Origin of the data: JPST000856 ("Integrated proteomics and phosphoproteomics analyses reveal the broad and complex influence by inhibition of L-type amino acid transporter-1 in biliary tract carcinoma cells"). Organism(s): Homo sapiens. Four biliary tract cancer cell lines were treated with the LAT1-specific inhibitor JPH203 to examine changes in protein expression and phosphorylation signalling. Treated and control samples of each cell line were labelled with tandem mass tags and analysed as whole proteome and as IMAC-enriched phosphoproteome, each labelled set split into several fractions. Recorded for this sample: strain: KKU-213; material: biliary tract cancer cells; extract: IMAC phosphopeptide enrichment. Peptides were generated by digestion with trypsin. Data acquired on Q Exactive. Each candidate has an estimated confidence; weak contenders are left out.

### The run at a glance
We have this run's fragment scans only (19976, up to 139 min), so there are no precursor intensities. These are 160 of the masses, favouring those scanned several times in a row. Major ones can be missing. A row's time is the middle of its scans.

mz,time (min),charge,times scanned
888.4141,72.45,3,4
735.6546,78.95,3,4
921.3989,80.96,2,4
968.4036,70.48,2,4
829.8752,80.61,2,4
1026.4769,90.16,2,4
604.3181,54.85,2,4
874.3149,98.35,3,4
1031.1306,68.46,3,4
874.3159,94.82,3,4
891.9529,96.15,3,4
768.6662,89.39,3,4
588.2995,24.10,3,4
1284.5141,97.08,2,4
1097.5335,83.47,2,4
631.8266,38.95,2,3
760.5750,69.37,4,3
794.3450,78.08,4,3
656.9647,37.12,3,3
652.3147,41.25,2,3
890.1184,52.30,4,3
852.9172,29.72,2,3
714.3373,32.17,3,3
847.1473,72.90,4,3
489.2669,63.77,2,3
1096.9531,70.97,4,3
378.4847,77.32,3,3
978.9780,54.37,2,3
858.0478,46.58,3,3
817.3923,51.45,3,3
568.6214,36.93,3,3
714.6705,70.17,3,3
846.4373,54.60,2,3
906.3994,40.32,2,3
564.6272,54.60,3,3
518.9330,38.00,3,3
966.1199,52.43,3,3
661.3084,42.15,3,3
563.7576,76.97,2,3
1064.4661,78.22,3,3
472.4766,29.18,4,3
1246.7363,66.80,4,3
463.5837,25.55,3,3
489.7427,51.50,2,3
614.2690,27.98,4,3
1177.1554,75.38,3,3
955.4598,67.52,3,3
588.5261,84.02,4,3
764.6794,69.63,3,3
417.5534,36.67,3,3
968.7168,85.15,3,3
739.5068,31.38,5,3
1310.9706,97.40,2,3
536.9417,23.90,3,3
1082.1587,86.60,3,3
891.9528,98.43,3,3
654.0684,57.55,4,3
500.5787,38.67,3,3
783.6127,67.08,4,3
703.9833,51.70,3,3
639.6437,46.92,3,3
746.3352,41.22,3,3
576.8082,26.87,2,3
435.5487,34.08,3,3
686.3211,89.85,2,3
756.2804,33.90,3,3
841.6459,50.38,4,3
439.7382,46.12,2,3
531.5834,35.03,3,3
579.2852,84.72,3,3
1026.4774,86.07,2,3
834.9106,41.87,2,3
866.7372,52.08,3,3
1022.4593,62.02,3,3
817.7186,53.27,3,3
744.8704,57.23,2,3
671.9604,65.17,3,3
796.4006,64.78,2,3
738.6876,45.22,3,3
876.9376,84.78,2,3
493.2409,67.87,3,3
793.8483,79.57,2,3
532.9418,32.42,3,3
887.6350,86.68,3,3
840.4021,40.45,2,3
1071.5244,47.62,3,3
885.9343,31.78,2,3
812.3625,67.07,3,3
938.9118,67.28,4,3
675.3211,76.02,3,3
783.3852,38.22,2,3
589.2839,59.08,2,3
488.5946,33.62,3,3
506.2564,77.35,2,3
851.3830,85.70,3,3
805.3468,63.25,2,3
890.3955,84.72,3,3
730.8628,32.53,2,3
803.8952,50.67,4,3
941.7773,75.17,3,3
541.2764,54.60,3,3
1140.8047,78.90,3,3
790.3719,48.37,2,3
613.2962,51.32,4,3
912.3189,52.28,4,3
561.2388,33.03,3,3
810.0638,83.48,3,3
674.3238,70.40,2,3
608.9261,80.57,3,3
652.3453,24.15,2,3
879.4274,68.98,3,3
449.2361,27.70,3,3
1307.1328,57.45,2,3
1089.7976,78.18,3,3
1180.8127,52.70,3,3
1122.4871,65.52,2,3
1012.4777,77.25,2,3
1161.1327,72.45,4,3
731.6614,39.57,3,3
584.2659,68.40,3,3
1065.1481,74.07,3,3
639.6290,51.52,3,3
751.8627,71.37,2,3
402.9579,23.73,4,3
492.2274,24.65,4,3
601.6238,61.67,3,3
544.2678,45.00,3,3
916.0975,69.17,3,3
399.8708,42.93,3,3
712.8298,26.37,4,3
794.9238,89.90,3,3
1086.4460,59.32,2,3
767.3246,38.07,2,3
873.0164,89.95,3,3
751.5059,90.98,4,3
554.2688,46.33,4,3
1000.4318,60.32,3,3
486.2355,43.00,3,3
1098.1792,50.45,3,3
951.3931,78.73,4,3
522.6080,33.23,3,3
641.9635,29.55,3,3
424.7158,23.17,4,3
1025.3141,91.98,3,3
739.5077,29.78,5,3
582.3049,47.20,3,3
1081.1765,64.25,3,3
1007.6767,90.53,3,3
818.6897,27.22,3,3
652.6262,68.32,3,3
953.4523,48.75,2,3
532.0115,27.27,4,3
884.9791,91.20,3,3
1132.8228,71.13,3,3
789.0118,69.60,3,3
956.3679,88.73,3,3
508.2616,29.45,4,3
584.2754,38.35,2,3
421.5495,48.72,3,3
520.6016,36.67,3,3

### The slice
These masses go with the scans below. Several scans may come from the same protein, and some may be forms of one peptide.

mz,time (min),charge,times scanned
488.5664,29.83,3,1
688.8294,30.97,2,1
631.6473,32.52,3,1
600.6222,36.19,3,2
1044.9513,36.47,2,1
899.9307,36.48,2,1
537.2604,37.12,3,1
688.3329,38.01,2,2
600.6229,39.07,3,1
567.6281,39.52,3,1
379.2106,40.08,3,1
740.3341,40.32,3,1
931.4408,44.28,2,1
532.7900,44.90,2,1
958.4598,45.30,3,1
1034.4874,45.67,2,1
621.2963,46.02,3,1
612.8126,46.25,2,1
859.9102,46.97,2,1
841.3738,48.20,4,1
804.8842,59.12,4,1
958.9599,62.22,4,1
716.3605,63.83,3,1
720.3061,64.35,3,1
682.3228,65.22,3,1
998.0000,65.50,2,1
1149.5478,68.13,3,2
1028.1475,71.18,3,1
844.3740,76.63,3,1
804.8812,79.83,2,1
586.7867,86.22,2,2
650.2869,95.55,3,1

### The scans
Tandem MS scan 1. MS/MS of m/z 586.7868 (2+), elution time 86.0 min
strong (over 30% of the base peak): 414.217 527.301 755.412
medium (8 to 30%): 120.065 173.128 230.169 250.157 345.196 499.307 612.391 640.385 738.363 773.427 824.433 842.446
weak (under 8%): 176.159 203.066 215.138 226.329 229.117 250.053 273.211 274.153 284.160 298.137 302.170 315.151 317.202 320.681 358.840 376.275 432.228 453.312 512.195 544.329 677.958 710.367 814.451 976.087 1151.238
Hits:
1. [+229.1629]-DS[+79.9663]LIDSLT (0.99)
From: Eukaryotic translation initiation factor 6 (EIF6, P56537)
Interpreted peaks:
- y1, 120.065
- internal DS, 203.066
- y2-H2O, 215.138
- internal ID, 229.117
- tag ion, 230.169
- y3-H2O, 302.170
- a1, 317.202
- b1, 345.196
- b2-H3PO4, 414.217
- b2, 512.195
- b3-H3PO4, 527.301
- b4-H3PO4, 640.385
- a4, 710.367
- b4, 738.363
- b5-H3PO4, 755.412
- b6-H3PO4, 842.446

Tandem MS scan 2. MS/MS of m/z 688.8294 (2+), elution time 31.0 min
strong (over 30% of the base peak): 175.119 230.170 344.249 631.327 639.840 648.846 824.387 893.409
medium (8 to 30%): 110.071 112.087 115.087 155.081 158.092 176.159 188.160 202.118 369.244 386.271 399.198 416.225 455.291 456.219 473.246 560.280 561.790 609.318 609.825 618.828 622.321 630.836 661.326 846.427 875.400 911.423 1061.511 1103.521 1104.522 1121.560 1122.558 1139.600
Hits:
1. [+229.1629]-RS[+79.9663]YTSGPGSR (0.99)
From: Keratin, type II cytoskeletal 8 (KRT8, P05787) (or a close relative)
Interpreted peaks:
- imm(R-NH3), 112.087
- internal GP, 155.081
- y1-NH3, 158.092
- y1, 175.119
- tag ion, 230.170
- b1, 386.271
- y4-NH3, 399.198
- y4, 416.225
- b2-H3PO4, 455.291
- y5-NH3, 456.219
- y5, 473.246
- y6, 560.280
- precursor-H3PO4^2, 639.840
- y7, 661.326
- y8, 824.387
- y9-H3PO4, 893.409

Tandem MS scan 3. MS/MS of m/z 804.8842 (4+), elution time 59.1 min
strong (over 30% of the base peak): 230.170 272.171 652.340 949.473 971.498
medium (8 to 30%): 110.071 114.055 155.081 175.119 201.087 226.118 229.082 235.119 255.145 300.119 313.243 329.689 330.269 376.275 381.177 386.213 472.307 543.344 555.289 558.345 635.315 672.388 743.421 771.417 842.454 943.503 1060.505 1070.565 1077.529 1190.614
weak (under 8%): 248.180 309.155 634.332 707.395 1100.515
Hits:
1. [+42.0106]-ADANK[+229.1629]AEVPGATGGDS[+79.9663]PHLQPAEPPGEPR (0.80)
2. [+42.0106]-ADANK[+229.1629]AEVPGAT[+79.9663]GGDSPHLQPAEPPGEPR (0.15)
From: Myelin expression factor 2 (MYEF2, Q9P2K5)
Interpreted peaks, assuming the first:
- imm(H), 110.071
- b1, 114.055
- internal PG, 155.081
- y1, 175.119
- a2, 201.087
- internal QP, 226.118
- b2, 229.082
- tag ion, 230.170
- internal PH, 235.119
- y2-NH3, 255.145
- y2, 272.171
- b3, 300.119
- internal EPPG, 381.177
- b5^2, 386.213
- internal NK[+229.1629], 472.307
- internal ANK[+229.1629], 543.344
- y5, 555.289
- internal K[+229.1629]AE, 558.345
- y6-H2O, 634.332
- y6-NH3, 635.315
- y6, 652.340
- internal NK[+229.1629]AE, 672.388
- a5, 743.421
- b5, 771.417
- b6, 842.454
- a7, 943.503
- y9, 949.473
- b7, 971.498
- y10-NH3, 1060.505
- b8, 1070.565
- y10, 1077.529
- y11, 1190.614

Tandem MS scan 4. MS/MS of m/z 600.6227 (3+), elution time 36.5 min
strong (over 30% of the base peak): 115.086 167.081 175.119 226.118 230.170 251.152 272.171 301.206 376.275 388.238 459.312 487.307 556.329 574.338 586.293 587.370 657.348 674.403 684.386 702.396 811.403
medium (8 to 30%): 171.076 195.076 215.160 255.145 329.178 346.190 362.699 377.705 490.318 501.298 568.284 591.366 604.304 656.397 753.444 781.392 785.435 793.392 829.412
Hits:
1. [+229.1629]-ASVSQTS[+79.9663]PQSASSPR picked at isotope +1 (0.80)
2. [+229.1629]-ASVSQTSPQSASS[+79.9663]PR picked at isotope +1 (0.10)
From: RB1-inducible coiled-coil protein 1 (RB1CC1, Q8TDY2)
Interpreted peaks, assuming the first:
- y1, 175.119
- internal PQ, 226.118
- tag ion, 230.170
- y2-NH3, 255.145
- y2, 272.171
- b1, 301.206
- b2, 388.238
- a3, 459.312
- b3, 487.307
- b4-H2O, 556.329
- b4, 574.338
- y6-H2O, 586.293
- y6, 604.304
- a5, 674.403
- b5-H2O, 684.386
- b5, 702.396
- b6-H2O, 785.435
- y8-H2O, 811.403
- y8, 829.412

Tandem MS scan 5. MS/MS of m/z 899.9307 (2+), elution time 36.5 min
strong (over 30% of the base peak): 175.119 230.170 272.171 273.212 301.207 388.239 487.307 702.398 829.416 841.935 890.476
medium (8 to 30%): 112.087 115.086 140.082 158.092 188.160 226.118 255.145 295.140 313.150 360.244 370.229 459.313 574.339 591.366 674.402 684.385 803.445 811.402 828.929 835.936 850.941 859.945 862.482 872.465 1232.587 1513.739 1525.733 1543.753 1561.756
Hits:
1. [+229.1629]-ASVSQTSPQSASS[+79.9663]PR (0.75)
2. [+229.1629]-ASVSQTS[+79.9663]PQSASSPR (0.10)
3. [+229.1629]-ASVSQTSPQS[+79.9663]ASSPR (0.10)
4. [+229.1629]-ASVSQTSPQSAS[+79.9663]SPR (0.05)
From: RB1-inducible coiled-coil protein 1 (RB1CC1, Q8TDY2)
Interpreted peaks, assuming the first:
- imm(R-NH3), 112.087
- y1-NH3, 158.092
- y1, 175.119
- internal PQ, 226.118
- tag ion, 230.170
- y2-NH3, 255.145
- y2, 272.171
- a1, 273.212
- internal SPQ-H2O, 295.140
- b1, 301.207
- internal SPQ, 313.150
- a2, 360.244
- b2-H2O, 370.229
- b2, 388.239
- a3, 459.313
- b3, 487.307
- b4, 574.339
- a5, 674.402
- b5-H2O, 684.385
- b5, 702.398
- b6, 803.445
- y8-H3PO4, 811.402
- precursor-H3PO4^2, 850.941
- a7, 862.482
- b7-H2O, 872.465
- b7, 890.476

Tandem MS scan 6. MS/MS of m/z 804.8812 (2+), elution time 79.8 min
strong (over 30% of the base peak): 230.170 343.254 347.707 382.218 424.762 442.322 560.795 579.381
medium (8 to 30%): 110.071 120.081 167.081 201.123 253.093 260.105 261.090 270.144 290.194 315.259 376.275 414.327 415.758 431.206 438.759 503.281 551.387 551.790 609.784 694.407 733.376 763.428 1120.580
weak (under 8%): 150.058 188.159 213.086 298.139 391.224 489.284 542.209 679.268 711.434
Hits:
1. [+229.1629]-LVHDS[+79.9663]LEDLQM (0.99)
From: Polyamine-transporting ATPase 13A3 (ATP13A3, Q9H7F0)
Interpreted peaks:
- imm(H), 110.071
- y1, 150.058
- tag ion, 230.170
- internal HD, 253.093
- y2-H2O, 260.105
- y2-NH3, 261.090
- a1, 315.259
- b1, 343.254
- b5-H3PO4^2, 382.218
- a2, 414.327
- b5^2, 431.206
- b6-H3PO4^2, 438.759
- b2, 442.322
- b7-H3PO4^2, 503.281
- a3, 551.387
- b8-H3PO4^2, 560.795
- b3, 579.381
- b8^2, 609.784
- b4, 694.407
- b5-H3PO4, 763.428
- b8-H3PO4, 1120.580

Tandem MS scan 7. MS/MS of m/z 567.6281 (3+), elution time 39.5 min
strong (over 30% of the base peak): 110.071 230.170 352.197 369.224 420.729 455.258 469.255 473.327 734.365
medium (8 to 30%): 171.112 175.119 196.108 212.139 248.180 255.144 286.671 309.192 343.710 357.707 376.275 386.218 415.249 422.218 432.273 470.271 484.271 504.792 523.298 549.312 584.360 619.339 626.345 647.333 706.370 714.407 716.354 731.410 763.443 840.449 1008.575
Hits:
1. [+229.1629]-RGEAAGS[+79.9663]PVPTPPR (0.99)
From: Bcl-2-like protein 12 (BCL2L12, Q9HB09)
Interpreted peaks:
- y1, 175.119
- tag ion, 230.170
- y2-NH3, 255.144
- b3^2, 286.671
- y3-NH3, 352.197
- b5^2, 357.707
- y3, 369.224
- b6^2, 386.218
- b7-H3PO4^2, 420.729
- b8-H3PO4^2, 469.255
- y4, 470.271
- y5-H2O, 549.312
- b4-NH3, 626.345
- b5, 714.407
- y7, 763.443
- b7-H3PO4, 840.449

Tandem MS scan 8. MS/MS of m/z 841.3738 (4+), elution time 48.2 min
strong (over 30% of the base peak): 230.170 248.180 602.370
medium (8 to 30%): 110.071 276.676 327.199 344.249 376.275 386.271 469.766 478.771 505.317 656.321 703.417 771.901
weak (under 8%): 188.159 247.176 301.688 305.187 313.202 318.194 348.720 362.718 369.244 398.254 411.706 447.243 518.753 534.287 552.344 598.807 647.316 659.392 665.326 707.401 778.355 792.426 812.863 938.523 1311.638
Hits: none found

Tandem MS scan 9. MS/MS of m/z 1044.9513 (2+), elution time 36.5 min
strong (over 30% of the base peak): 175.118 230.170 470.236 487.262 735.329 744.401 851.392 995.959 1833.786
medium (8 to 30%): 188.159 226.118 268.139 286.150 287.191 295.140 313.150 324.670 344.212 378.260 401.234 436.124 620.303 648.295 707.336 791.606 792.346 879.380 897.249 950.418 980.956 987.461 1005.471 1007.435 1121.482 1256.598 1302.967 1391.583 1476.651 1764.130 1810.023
Hits:
1. [+229.1629]-GGGSC[+57.0215]SGSAGGGGS[+79.9663]GSLPSQR (0.85)
2. [+229.1629]-GGGSC[+57.0215]SGSAGGGGSGS[+79.9663]LPSQR (0.10)
From: Protein CASC3 (CASC3, O15234)
Interpreted peaks, assuming the first:
- y1, 175.118
- tag ion, 230.170
- y2-NH3, 286.150
- b1, 287.191
- internal PSQ-H2O, 295.140
- internal PSQ, 313.150
- b2, 344.212
- b3, 401.234
- y4-NH3, 470.236
- y4, 487.262
- a5, 620.303
- b5, 648.295
- a6, 707.336
- b6, 735.329
- y7, 744.401
- b7, 792.346
- b8, 879.380
- b9, 950.418
- precursor-H3PO4^2, 995.959
- b10, 1007.435
- b12, 1121.482
- y15-H3PO4, 1256.598
- b16-H3PO4, 1391.583

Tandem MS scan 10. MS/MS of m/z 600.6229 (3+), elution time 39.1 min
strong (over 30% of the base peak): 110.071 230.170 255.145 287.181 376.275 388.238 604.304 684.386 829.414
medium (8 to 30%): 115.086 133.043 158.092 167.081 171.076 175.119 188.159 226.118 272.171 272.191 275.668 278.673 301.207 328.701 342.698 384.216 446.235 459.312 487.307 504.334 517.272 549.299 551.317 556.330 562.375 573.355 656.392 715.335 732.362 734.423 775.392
Hits:
1. [+229.1629]-ASVS[+79.9663]QTSPQSASSPR picked at isotope +1 (0.75)
2. [+229.1629]-ASVSQTS[+79.9663]PQSASSPR picked at isotope +1 (0.20)
From: RB1-inducible coiled-coil protein 1 (RB1CC1, Q8TDY2)
Interpreted peaks, assuming the first:
- y1-NH3, 158.092
- y1, 175.119
- internal PQ, 226.118
- tag ion, 230.170
- y2-NH3, 255.145
- y2, 272.171
- b1, 301.207
- b2, 388.238
- y4, 446.235
- a3, 459.312
- b3, 487.307
- y5, 517.272
- b4-H3PO4, 556.330
- y6, 604.304
- b5-H3PO4, 684.386
- y7-NH3, 715.335
- y7, 732.362
- y8, 829.414

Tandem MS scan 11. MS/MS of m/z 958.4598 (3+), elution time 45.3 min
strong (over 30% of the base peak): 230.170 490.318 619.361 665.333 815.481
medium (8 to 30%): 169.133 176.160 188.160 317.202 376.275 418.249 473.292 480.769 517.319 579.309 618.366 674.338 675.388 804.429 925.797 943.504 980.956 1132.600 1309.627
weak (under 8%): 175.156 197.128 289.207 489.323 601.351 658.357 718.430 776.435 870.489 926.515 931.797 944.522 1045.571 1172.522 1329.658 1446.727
Hits:
1. [+229.1629]-STVTGERQS[+79.9663]GDGQESTEPVENK[+229.1629] (0.99)
From: Protein CASC3 (CASC3, O15234)
Interpreted peaks:
- internal PV-CO, 169.133
- internal PV, 197.128
- tag ion, 230.170
- a1, 289.207
- b1, 317.202
- y1, 376.275
- b2, 418.249
- y2-NH3, 473.292
- b7^2, 480.769
- a3, 489.323
- y2, 490.318
- b3, 517.319
- b9-H3PO4^2, 579.309
- y3-H2O, 601.351
- b4, 618.366
- y3, 619.361
- b11-H3PO4^2, 665.333
- b5, 675.388
- y4, 718.430
- a6, 776.435
- b6, 804.429
- y5, 815.481
- precursor-H3PO4^3, 925.797
- y6-H2O, 926.515
- b7-NH3, 943.504
- y6, 944.522
- b17-H3PO4^2, 980.956
- y7, 1045.571
- y8, 1132.600
- b11-H3PO4, 1329.658
- y11, 1446.727

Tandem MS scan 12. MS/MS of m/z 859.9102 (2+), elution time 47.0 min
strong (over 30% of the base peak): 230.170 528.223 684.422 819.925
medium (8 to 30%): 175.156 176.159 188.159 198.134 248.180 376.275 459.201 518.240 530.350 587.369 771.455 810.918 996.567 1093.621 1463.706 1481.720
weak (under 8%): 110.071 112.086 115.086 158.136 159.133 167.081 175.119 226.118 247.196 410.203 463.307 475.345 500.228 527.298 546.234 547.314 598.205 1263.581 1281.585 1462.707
Hits:
1. [+42.0106]-MERS[+79.9663]PPQSPGPGK[+229.1629] (0.99)
From: Thioredoxin reductase 3 (TXNRD3, Q86VQ6)
Interpreted peaks:
- imm(R-NH3), 112.086
- tag ion, 230.170
- y1, 376.275
- internal PPQS, 410.203
- b3, 459.201
- b4-H3PO4, 528.223
- y3, 530.350
- y9^2, 547.314
- y4, 587.369
- y5, 684.422
- y6, 771.455
- precursor-H3PO4^2, 810.918
- y8, 996.567
- y9, 1093.621

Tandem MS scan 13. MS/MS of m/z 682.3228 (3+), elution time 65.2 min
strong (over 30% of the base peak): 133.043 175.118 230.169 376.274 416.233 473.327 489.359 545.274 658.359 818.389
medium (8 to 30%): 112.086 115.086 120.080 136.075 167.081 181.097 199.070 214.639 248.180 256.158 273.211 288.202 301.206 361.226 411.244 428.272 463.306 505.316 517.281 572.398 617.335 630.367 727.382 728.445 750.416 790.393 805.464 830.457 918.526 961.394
Hits:
1. [+229.1629]-ADEIC[+57.0215]IAGS[+79.9663]PLT[+79.9663]PRR (0.99)
From: Retinoblastoma-like protein 2 (RBL2, Q08999)
Interpreted peaks:
- imm(R-NH3), 112.086
- imm(C(cam)), 133.043
- y1, 175.118
- y3^2, 214.639
- tag ion, 230.169
- y4-H3PO4^2, 256.158
- a1, 273.211
- b1, 301.206
- y6-H3PO4^2, 361.226
- y3-NH3, 411.244
- b2, 416.233
- y3, 428.272
- a3, 517.281
- b3, 545.274
- a4, 630.367
- b4, 658.359
- a5, 790.393
- b5, 818.389

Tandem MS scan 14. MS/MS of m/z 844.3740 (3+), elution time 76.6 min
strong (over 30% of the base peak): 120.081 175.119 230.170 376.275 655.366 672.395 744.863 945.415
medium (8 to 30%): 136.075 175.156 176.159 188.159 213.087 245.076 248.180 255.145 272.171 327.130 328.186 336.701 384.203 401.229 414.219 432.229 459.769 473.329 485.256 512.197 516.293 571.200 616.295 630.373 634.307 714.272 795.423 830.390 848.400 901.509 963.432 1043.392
Hits:
1. [+229.1629]-S[+79.9663]DAMVDDPNDEDFVPFRPR (0.99)
From: Zinc finger MYM-type protein 3 (ZMYM3, Q14202)
Interpreted peaks:
- imm(F), 120.081
- y1, 175.119
- internal DP, 213.087
- tag ion, 230.170
- internal DE, 245.076
- y2-NH3, 255.145
- y2, 272.171
- internal DPN, 327.130
- y5-NH3^2, 328.186
- y5^2, 336.701
- internal PFR, 401.229
- b2-H3PO4, 414.219
- y7^2, 459.769
- b3-H3PO4, 485.256
- b2, 512.197
- internal PNDED, 571.200
- b4-H3PO4, 616.295
- y5-NH3, 655.366
- y5, 672.395
- b4, 714.272
- y12^2, 744.863
- b6-H3PO4, 830.390
- y7-NH3, 901.509
- b7-H3PO4, 945.415
- b7, 1043.392

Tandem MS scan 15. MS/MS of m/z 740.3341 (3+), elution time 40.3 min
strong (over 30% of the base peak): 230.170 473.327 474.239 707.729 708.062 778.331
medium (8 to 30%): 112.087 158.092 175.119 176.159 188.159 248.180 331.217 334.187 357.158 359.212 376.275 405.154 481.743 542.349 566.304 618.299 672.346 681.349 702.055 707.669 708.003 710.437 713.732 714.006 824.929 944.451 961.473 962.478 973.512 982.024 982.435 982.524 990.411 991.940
Hits:
1. [+229.1629]-EDGSSK[+229.1629]S[+79.9663]PDC[+57.0215]PVC[+57.0215]SR (0.70)
2. [+229.1629]-EDGSS[+79.9663]K[+229.1629]SPDC[+57.0215]PVC[+57.0215]SR (0.10)
3. [+229.1629]-EDGS[+79.9663]SK[+229.1629]SPDC[+57.0215]PVC[+57.0215]SR (0.10)
From: E3 ubiquitin-protein transferase MAEA (MAEA, Q7L5Y9)
Interpreted peaks, assuming the first:
- imm(R-NH3), 112.087
- y1-NH3, 158.092
- y1, 175.119
- tag ion, 230.170
- a1, 331.217
- internal C[+57.0215]PV, 357.158
- b1, 359.212
- y3-NH3, 405.154
- b2, 474.239
- b7-H3PO4^2, 566.304
- b9-H3PO4^2, 672.346
- precursor-H3PO4^3, 707.669
- precursor-H3PO4^3 M+1, 708.003
- y6, 778.331
- y8, 990.411

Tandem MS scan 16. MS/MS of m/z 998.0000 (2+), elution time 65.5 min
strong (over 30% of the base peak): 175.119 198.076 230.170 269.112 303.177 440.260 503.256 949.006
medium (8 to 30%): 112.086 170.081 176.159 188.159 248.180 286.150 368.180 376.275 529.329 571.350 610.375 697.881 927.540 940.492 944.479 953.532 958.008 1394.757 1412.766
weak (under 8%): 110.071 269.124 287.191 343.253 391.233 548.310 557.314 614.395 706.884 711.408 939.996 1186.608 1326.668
Hits:
1. [+229.1629]-GQRAS[+79.9663]LEAAIADAEQR (0.99)
From: Keratin, type II cytoskeletal 8 (KRT8, P05787) (or a close relative)
Interpreted peaks:
- imm(R-NH3), 112.086
- y1, 175.119
- tag ion, 230.170
- y2-NH3, 286.150
- b1, 287.191
- y2, 303.177
- y4, 503.256
- b9-H3PO4^2, 548.310
- b3, 571.350
- b12-H3PO4^2, 697.881
- b5-H3PO4, 711.408
- y9, 944.479
- precursor-H3PO4^2, 949.006
- b7-H3PO4, 953.532
- y11, 1186.608
- y13-H3PO4, 1326.668
- b12-H3PO4, 1394.757

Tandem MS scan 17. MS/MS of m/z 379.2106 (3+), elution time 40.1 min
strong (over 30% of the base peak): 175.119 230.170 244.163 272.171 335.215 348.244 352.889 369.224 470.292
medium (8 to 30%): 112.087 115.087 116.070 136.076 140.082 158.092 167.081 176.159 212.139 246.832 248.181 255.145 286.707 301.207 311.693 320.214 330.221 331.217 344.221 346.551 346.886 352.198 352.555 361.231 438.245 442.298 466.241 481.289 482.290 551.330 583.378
Hits:
1. [+229.1629]-TRLS[+79.9663]PPR (0.98)
From: RNA-binding protein 14 (RBM14, Q96PK6)
Interpreted peaks:
- imm(R-NH3), 112.087
- y1-NH3, 158.092
- y1, 175.119
- tag ion, 230.170
- b2^2, 244.163
- y2-NH3, 255.145
- y2, 272.171
- b1, 331.217
- b4-H3PO4^2, 335.215
- precursor-H3PO4^3, 346.551
- precursor-H3PO4^3 M+1, 346.886
- y3-NH3, 352.198
- y3, 369.224
- y4-H3PO4, 438.245
- b2-NH3, 470.292
- y5-H3PO4, 551.330
- b3-NH3, 583.378

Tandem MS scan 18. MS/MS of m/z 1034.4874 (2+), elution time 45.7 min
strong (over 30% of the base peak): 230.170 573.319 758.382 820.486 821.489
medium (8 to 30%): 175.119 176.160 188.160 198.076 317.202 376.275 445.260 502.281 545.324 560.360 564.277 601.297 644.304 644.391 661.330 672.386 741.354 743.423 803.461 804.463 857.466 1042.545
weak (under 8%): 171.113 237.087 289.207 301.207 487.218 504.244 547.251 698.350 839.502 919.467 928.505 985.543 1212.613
Hits:
1. [+229.1629]-SQGAVANANST[+79.9663]PPPYER (0.80)
2. [+229.1629]-SQGAVANANS[+79.9663]TPPPYER (0.20)
From: RNA-binding protein 14 (RBM14, Q96PK6)
Interpreted peaks, assuming the first:
- internal AV, 171.113
- y1, 175.119
- tag ion, 230.170
- a1, 289.207
- b1, 317.202
- b2, 445.260
- internal PPYE, 487.218
- b3, 502.281
- a4, 545.324
- y4-NH3, 547.251
- y4, 564.277
- b4, 573.319
- y5-NH3, 644.304
- a5, 644.391
- y5, 661.330
- b5, 672.386
- y6-NH3, 741.354
- b6, 743.423
- y6, 758.382
- b7, 857.466
- b8, 928.505
- b9, 1042.545
- b11-H3PO4, 1212.613

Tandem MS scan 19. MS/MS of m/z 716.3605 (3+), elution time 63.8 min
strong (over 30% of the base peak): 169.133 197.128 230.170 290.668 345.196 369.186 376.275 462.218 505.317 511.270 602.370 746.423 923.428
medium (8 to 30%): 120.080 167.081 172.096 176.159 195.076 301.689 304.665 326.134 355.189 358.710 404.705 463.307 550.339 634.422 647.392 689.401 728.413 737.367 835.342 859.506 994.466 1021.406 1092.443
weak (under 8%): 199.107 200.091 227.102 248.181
Hits:
1. [+229.1629]-DPS[+79.9663]PEADAPVLGSPEK[+229.1629] (0.99)
From: Protein CASC3 (CASC3, O15234)
Interpreted peaks:
- internal PV-CO, 169.133
- internal PV, 197.128
- internal PE-CO, 199.107
- internal PE, 227.102
- tag ion, 230.170
- y3^2, 301.689
- b1, 345.196
- y1, 376.275
- y2, 505.317
- b3-H3PO4, 511.270
- y3, 602.370
- y4, 689.401
- y5-H2O, 728.413
- b5-H3PO4, 737.367
- y5, 746.423
- b5, 835.342
- y6, 859.506
- b7-H3PO4, 923.428
- b8-H3PO4, 994.466
- b7, 1021.406
- b8, 1092.443

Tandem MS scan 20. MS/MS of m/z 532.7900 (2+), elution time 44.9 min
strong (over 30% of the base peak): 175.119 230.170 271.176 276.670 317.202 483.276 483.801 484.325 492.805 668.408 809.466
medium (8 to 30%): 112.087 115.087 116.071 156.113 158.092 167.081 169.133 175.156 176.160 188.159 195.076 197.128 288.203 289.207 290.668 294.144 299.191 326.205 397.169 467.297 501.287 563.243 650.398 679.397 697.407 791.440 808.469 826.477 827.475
Hits:
1. [+229.1629]-S[+79.9663]PSPVLR (0.95)
2. [+229.1629]-SPS[+79.9663]PVLR (0.05)
From: Eukaryotic translation initiation factor 4 gamma 3 (EIF4G3, O43432)
Interpreted peaks, assuming the first:
- imm(R-NH3), 112.087
- y1-NH3, 158.092
- y1, 175.119
- tag ion, 230.170
- y2-NH3, 271.176
- y2, 288.203
- b1, 397.169
- y4-NH3, 467.297
- b3-H3PO4, 483.276
- precursor-H3PO4^2, 483.801
- y4, 484.325
- b3-H2O, 563.243
- y6-H2O, 650.398
- y6, 668.408
- b5-H3PO4, 679.397

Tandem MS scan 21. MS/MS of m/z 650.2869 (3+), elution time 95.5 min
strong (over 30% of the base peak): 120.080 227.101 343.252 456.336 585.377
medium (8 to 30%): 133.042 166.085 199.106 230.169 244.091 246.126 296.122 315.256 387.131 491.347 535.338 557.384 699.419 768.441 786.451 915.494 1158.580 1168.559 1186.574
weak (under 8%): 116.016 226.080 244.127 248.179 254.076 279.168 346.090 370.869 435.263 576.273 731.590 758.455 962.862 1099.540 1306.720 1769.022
Hits:
1. [+229.1629]-ILENSEDSS[+79.9663]PEC[+57.0215]LF (0.60)
2. [+229.1629]-ILENSEDS[+79.9663]SPEC[+57.0215]LF (0.35)
From: Lymphoid-specific helicase (HELLS, Q9NRZ9)
Interpreted peaks, assuming the first:
- imm(F), 120.080
- imm(C(cam)), 133.042
- y1, 166.085
- internal PE-CO, 199.106
- internal EN-H2O, 226.080
- internal PE, 227.101
- tag ion, 230.169
- internal EN, 244.091
- y2, 279.168
- a1, 315.256
- b1, 343.252
- internal PEC[+57.0215], 387.131
- b2, 456.336
- a3, 557.384
- b3, 585.377
- b4, 699.419
- a5, 758.455
- b5-H2O, 768.441
- b5, 786.451
- b6, 915.494
- b8-H2O, 1099.540
- b9-H3PO4, 1186.574

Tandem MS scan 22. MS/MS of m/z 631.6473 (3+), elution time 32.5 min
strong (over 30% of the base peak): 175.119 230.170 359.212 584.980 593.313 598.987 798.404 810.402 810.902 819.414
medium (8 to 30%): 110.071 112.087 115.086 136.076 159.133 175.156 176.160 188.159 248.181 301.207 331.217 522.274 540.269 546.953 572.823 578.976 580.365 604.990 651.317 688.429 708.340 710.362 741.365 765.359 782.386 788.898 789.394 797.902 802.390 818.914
Hits:
1. [+229.1629]-EYEGGRGESS[+79.9663]K[+229.1629]R (0.65)
2. [+229.1629]-EYEGGRGES[+79.9663]SK[+229.1629]R (0.35)
From: FACT complex subunit SSRP1 (SSRP1, Q08945)
Interpreted peaks, assuming the first:
- imm(R-NH3), 112.087
- imm(Y), 136.076
- y1, 175.119
- tag ion, 230.170
- a1, 331.217
- b1, 359.212
- b2, 522.274
- y9-H3PO4^2, 572.823
- precursor-H3PO4^3, 598.987
- b3, 651.317
- y4-H3PO4, 688.429
- b4, 708.340
- b5, 765.359

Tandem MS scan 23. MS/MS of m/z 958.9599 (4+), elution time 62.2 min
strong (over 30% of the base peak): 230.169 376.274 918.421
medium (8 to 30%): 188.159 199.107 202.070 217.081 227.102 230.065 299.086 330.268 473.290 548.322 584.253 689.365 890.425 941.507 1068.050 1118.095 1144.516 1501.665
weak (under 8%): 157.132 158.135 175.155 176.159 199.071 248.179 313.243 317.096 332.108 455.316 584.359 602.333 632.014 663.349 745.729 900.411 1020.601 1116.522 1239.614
Hits: no peptide assigned

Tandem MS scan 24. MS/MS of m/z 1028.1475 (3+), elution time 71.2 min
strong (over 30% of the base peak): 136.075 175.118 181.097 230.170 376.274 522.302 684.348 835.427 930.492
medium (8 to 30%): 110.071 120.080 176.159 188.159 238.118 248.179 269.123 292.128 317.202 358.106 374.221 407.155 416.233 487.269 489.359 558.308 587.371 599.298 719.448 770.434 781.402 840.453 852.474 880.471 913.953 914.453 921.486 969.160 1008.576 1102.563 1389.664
Hits:
1. [+229.1629]-GEAAGS[+79.9663]PVPT[+79.9663]PPRSPAQEEPTDFLSR (0.85)
2. [+229.1629]-GEAAGS[+79.9663]PVPTPPRS[+79.9663]PAQEEPTDFLSR (0.05)
From: Bcl-2-like protein 12 (BCL2L12, Q9HB09)
Interpreted peaks, assuming the first:
- imm(F), 120.080
- y1, 175.118
- tag ion, 230.170
- b2, 416.233
- b3, 487.269
- y4, 522.302
- b4, 558.308
- b6-H3PO4, 684.348
- b7-H3PO4, 781.402
- y7, 835.427
- b8-H3PO4, 880.471
- y16^2, 913.953
- y16^2 M+1, 914.453
- y12, 1389.664

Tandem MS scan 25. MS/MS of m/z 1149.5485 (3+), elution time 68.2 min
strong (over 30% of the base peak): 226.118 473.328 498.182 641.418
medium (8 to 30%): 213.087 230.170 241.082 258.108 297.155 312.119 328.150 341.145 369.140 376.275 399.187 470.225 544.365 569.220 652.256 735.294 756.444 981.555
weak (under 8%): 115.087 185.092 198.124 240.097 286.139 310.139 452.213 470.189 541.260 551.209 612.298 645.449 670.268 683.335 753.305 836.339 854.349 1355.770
Hits:
1. [+42.0106]-S[+79.9663]EAGEATTTTTTTLPQAPTEAAAAAPQDPAPK[+229.1629] (0.90)
From: Y-box-binding protein 3 (YBX3, P16989)
Interpreted peaks:
- internal DP-CO, 185.092
- internal PQ-CO, 198.124
- internal DP, 213.087
- internal PQ, 226.118
- tag ion, 230.170
- internal EAG-H2O, 240.097
- b2-H3PO4, 241.082
- internal EAG, 258.108
- internal PQA, 297.155
- internal PTE-H2O, 310.139
- b3-H3PO4, 312.119
- internal PTE, 328.150
- internal PQD, 341.145
- b4-H3PO4, 369.140
- y1, 376.275
- internal APTE, 399.187
- internal PTEAA, 470.225
- y2, 473.328
- b5-H3PO4, 498.182
- internal PTEAAA, 541.260
- y3, 544.365
- b6-H3PO4, 569.220
- y4, 641.418
- b7-H3PO4, 670.268
- y5, 756.444
- y7, 981.555

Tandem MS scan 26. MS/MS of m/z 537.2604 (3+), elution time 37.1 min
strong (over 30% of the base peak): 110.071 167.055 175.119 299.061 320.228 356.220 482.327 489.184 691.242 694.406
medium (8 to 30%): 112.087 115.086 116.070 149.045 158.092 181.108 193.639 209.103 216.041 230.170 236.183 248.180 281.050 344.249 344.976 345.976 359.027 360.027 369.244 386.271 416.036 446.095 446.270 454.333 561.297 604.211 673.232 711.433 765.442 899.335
Hits:
1. [+229.1629]-RLPDAHSDY[+79.9663]AR (0.99)
From: RNA-binding protein 14 (RBM14, Q96PK6)
Interpreted peaks:
- imm(H), 110.071
- imm(R-NH3), 112.087
- y1-NH3, 158.092
- y1, 175.119
- internal AH-CO, 181.108
- b1^2, 193.639
- internal AH, 209.103
- imm(Y(ph)), 216.041
- tag ion, 230.170
- b4^2, 356.220
- b1, 386.271
- internal SDY[+79.9663], 446.095
- b2-NH3, 482.327
- y3, 489.184
- b8^2, 561.297
- y4, 604.211
- y5-H2O, 673.232
- y5, 691.242
- b4-NH3, 694.406
- b4, 711.433
- b5-NH3, 765.442
- y7, 899.335

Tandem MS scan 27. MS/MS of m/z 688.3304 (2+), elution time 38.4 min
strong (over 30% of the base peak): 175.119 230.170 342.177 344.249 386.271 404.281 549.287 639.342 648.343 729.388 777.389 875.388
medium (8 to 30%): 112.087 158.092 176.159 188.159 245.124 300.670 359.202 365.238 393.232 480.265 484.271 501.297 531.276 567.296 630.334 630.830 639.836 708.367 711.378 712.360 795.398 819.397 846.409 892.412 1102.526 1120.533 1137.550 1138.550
Hits:
1. [+229.1629]-YSS[+79.9663]PPASTTR (0.65)
2. [+229.1629]-YSSPPASTT[+79.9663]R (0.10)
3. [+229.1629]-YSSPPAST[+79.9663]TR (0.05)
From: Retinoblastoma-like protein 2 (RBL2, Q08999)
Interpreted peaks, assuming the first:
- imm(R-NH3), 112.087
- y1-NH3, 158.092
- y1, 175.119
- tag ion, 230.170
- y3-H2O, 359.202
- a1, 365.238
- b1, 393.232
- b2, 480.265
- b3-H3PO4, 549.287
- precursor-H3PO4^2, 639.342
- y7-H2O, 711.378
- y7-NH3, 712.360
- y7, 729.388

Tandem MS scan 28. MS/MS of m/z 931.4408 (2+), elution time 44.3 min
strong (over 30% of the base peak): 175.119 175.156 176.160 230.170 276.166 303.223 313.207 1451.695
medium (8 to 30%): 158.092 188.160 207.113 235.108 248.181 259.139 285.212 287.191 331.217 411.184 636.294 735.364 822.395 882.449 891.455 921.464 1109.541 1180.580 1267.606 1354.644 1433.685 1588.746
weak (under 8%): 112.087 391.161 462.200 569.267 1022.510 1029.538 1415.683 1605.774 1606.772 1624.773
Hits:
1. [+229.1629]-T[+79.9663]PSSASTVSVGSSETR (0.99)
From: Tumor protein 63 (TP63, Q9H3D4)
Interpreted peaks:
- imm(R-NH3), 112.087
- y1-NH3, 158.092
- y1, 175.119
- tag ion, 230.170
- y2-NH3, 259.139
- y2, 276.166
- b1, 411.184
- y6, 636.294
- y7, 735.364
- y8, 822.395
- precursor-H3PO4^2, 882.449
- y9, 921.464
- y10, 1022.510
- b9-H3PO4, 1029.538
- y11, 1109.541
- y12, 1180.580
- y13, 1267.606
- y14, 1354.644
- y15-H2O, 1433.685
- y15, 1451.695

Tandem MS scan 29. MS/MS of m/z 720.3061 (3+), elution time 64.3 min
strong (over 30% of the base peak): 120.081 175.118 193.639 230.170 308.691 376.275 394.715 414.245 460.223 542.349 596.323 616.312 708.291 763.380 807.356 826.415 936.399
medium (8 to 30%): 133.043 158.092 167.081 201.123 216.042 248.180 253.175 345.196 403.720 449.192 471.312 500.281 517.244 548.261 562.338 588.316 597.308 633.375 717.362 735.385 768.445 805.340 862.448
Hits:
1. [+229.1629]-RFT[+79.9663]GDS[+79.9663]GIEVC[+57.0215]VC[+57.0215]NR (0.99)
From: WW domain binding protein 1-like (WBP1L, Q9NX94)
Interpreted peaks:
- imm(F), 120.081
- imm(C(cam)), 133.043
- y1-NH3, 158.092
- y1, 175.118
- b1^2, 193.639
- tag ion, 230.170
- b3-H3PO4^2, 308.691
- b5-H3PO4^2, 394.715
- y3, 449.192
- y4, 548.261
- y5, 708.291
- y6, 807.356
- y7, 936.399

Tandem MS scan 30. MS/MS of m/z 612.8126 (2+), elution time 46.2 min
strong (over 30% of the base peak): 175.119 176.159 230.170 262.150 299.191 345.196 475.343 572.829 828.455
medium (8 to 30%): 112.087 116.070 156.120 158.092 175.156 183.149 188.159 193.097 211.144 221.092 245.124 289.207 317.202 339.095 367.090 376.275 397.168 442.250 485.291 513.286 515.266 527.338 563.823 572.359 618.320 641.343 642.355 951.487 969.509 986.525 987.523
Hits:
1. [+229.1629]-S[+79.9663]PIINESR (0.99)
From: Serine/threonine-protein kinase PRP4 homolog (PRP4K, Q13523)
Interpreted peaks:
- imm(R-NH3), 112.087
- y1-NH3, 158.092
- y1, 175.119
- tag ion, 230.170
- y2-NH3, 245.124
- y2, 262.150
- b1, 397.168
- precursor-H3PO4^2, 563.823
- y5, 618.320
- y7, 828.455

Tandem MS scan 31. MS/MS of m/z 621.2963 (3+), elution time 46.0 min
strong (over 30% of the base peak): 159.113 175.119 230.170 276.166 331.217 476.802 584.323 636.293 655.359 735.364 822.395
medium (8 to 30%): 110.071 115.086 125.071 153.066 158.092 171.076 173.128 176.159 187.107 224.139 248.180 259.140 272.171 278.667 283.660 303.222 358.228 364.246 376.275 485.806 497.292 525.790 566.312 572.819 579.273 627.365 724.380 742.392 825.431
Same neutral mass as scan 28, in a different charge state, but 2 min later. A modification may sit on another residue here, which would move the fragments between the two sites. Shared peaks include scan 28's y1, y2, y6, y7 and y8.
Hits:
1. [+229.1629]-TPS[+79.9663]SASTVSVGSSETR (0.60)
2. [+229.1629]-TPSS[+79.9663]ASTVSVGSSETR (0.25)
3. [+229.1629]-TPSSAS[+79.9663]TVSVGSSETR (0.10)
From: Tumor protein 63 (TP63, Q9H3D4)
Interpreted peaks, assuming the first:
- y1-NH3, 158.092
- internal VS-CO, 159.113
- y1, 175.119
- internal VS, 187.107
- tag ion, 230.170
- y2-NH3, 259.140
- y2, 276.166
- a1, 303.222
- b1, 331.217
- b3-H3PO4, 497.292
- y5, 579.273
- b4-H3PO4, 584.323
- y6, 636.293
- b5-H3PO4, 655.359
- y7, 735.364
- b6-H3PO4, 742.392
- y8, 822.395

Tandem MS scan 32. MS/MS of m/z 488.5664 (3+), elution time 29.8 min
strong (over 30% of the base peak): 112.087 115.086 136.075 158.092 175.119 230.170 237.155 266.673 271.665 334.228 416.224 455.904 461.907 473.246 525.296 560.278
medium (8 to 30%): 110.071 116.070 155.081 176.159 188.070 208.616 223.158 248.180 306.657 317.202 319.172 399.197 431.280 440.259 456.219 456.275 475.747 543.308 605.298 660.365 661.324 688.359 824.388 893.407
Compared with scan 2, the neutral mass is about 87.03 Da heavier. Shared peaks include scan 2's y1, y4, y5, y6, y7 and y8.
Hits:
1. [+229.1629]-SRS[+79.9663]YTSGPGSR (0.99)
From: Keratin, type II cytoskeletal 8 (KRT8, P05787) (or a close relative)
Interpreted peaks:
- imm(R-NH3), 112.087
- imm(Y), 136.075
- internal GP, 155.081
- y1-NH3, 158.092
- y1, 175.119
- y4^2, 208.616
- tag ion, 230.170
- b2^2, 237.155
- b3-H3PO4^2, 271.665
- b1, 317.202
- y3, 319.172
- y4-NH3, 399.197
- y4, 416.224
- precursor-H3PO4^3, 455.904
- y5-NH3, 456.219
- b2-NH3, 456.275
- y5, 473.246
- b7-H3PO4^2, 475.747
- y6, 560.278
- y7, 661.324
- y8, 824.388
- y9-H3PO4, 893.407

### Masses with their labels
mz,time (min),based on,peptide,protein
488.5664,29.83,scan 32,[+229.1629]-SRS[+79.9663]YTSGPGSR,KRT8 (or a close relative)
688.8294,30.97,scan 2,[+229.1629]-RS[+79.9663]YTSGPGSR,KRT8 (or a close relative)
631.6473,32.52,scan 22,[+229.1629]-EYEGGRGESS[+79.9663]K[+229.1629]R (site uncertain),SSRP1
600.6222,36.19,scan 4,[+229.1629]-ASVSQTS[+79.9663]PQSASSPR picked at isotope +1 (site uncertain),RB1CC1
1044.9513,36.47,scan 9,[+229.1629]-GGGSC[+57.0215]SGSAGGGGS[+79.9663]GSLPSQR (site uncertain),CASC3
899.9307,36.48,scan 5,[+229.1629]-ASVSQTSPQSASS[+79.9663]PR (site uncertain),RB1CC1
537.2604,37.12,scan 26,[+229.1629]-RLPDAHSDY[+79.9663]AR,RBM14
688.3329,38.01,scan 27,[+229.1629]-YSS[+79.9663]PPASTTR (site uncertain),RBL2
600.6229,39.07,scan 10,[+229.1629]-ASVS[+79.9663]QTSPQSASSPR picked at isotope +1 (site uncertain),RB1CC1
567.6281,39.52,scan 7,[+229.1629]-RGEAAGS[+79.9663]PVPTPPR,BCL2L12
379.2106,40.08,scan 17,[+229.1629]-TRLS[+79.9663]PPR,RBM14
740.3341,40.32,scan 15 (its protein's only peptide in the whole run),[+229.1629]-EDGSSK[+229.1629]S[+79.9663]PDC[+57.0215]PVC[+57.0215]SR (site uncertain),MAEA (rests on one peptide)
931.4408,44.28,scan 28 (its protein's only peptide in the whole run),[+229.1629]-T[+79.9663]PSSASTVSVGSSETR,TP63 (rests on one peptide)
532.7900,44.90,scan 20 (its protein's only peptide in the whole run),[+229.1629]-S[+79.9663]PSPVLR (site uncertain),EIF4G3 (rests on one peptide)
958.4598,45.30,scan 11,[+229.1629]-STVTGERQS[+79.9663]GDGQESTEPVENK[+229.1629],CASC3
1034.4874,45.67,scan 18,[+229.1629]-SQGAVANANST[+79.9663]PPPYER (site uncertain),RBM14
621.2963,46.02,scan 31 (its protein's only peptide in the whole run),[+229.1629]-TPS[+79.9663]SASTVSVGSSETR (site uncertain),TP63 (rests on one peptide)
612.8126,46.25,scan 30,[+229.1629]-S[+79.9663]PIINESR,PRP4K
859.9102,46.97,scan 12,[+42.0106]-MERS[+79.9663]PPQSPGPGK[+229.1629],TXNRD3
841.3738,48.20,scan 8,unknown,-
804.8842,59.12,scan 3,[+42.0106]-ADANK[+229.1629]AEVPGATGGDS[+79.9663]PHLQPAEPPGEPR (site uncertain),MYEF2
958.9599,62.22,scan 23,unknown,-
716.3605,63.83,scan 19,[+229.1629]-DPS[+79.9663]PEADAPVLGSPEK[+229.1629],CASC3
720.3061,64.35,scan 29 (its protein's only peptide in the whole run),[+229.1629]-RFT[+79.9663]GDS[+79.9663]GIEVC[+57.0215]VC[+57.0215]NR,WBP1L (rests on one peptide)
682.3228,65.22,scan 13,[+229.1629]-ADEIC[+57.0215]IAGS[+79.9663]PLT[+79.9663]PRR,RBL2
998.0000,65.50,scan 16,[+229.1629]-GQRAS[+79.9663]LEAAIADAEQR,KRT8 (or a close relative)
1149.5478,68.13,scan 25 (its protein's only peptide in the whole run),[+42.0106]-S[+79.9663]EAGEATTTTTTTLPQAPTEAAAAAPQDPAPK[+229.1629],YBX3 (rests on one peptide)
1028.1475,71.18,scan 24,[+229.1629]-GEAAGS[+79.9663]PVPT[+79.9663]PPRSPAQEEPTDFLSR (site uncertain),BCL2L12
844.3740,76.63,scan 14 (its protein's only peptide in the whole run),[+229.1629]-S[+79.9663]DAMVDDPNDEDFVPFRPR,ZMYM3 (rests on one peptide)
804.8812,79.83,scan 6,[+229.1629]-LVHDS[+79.9663]LEDLQM,ATP13A3
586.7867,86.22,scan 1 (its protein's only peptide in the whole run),[+229.1629]-DS[+79.9663]LIDSLT,EIF6 (rests on one peptide)
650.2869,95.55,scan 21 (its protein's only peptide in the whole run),[+229.1629]-ILENSEDSS[+79.9663]PEC[+57.0215]LF (site uncertain),HELLS (rests on one peptide)

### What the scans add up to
- Scans 2, 16 and 32: 3 peptides of Keratin, type II cytoskeletal 8 (KRT8, P05787). These scans cover residues 22-32 and 326-341 of its 483 residues.
- Scans 7 and 24: 2 peptides of Bcl-2-like protein 12 (BCL2L12, Q9HB09). These scans cover residues 23-49 of its 250 residues.
- Scans 9, 11 and 19: 3 peptides of Protein CASC3 (CASC3, O15234). These scans cover residues 32-52, 140-161 and 361-376 of its 703 residues.
- Scans 13 and 27: 2 peptides of Retinoblastoma-like protein 2 (RBL2, Q08999). These scans cover residues 631-645 and 670-679 of its 1139 residues.
- Scans 17, 18 and 26: 3 peptides of RNA-binding protein 14 (RBM14, Q96PK6). These scans cover residues 562-585 and 637-647 of its 669 residues.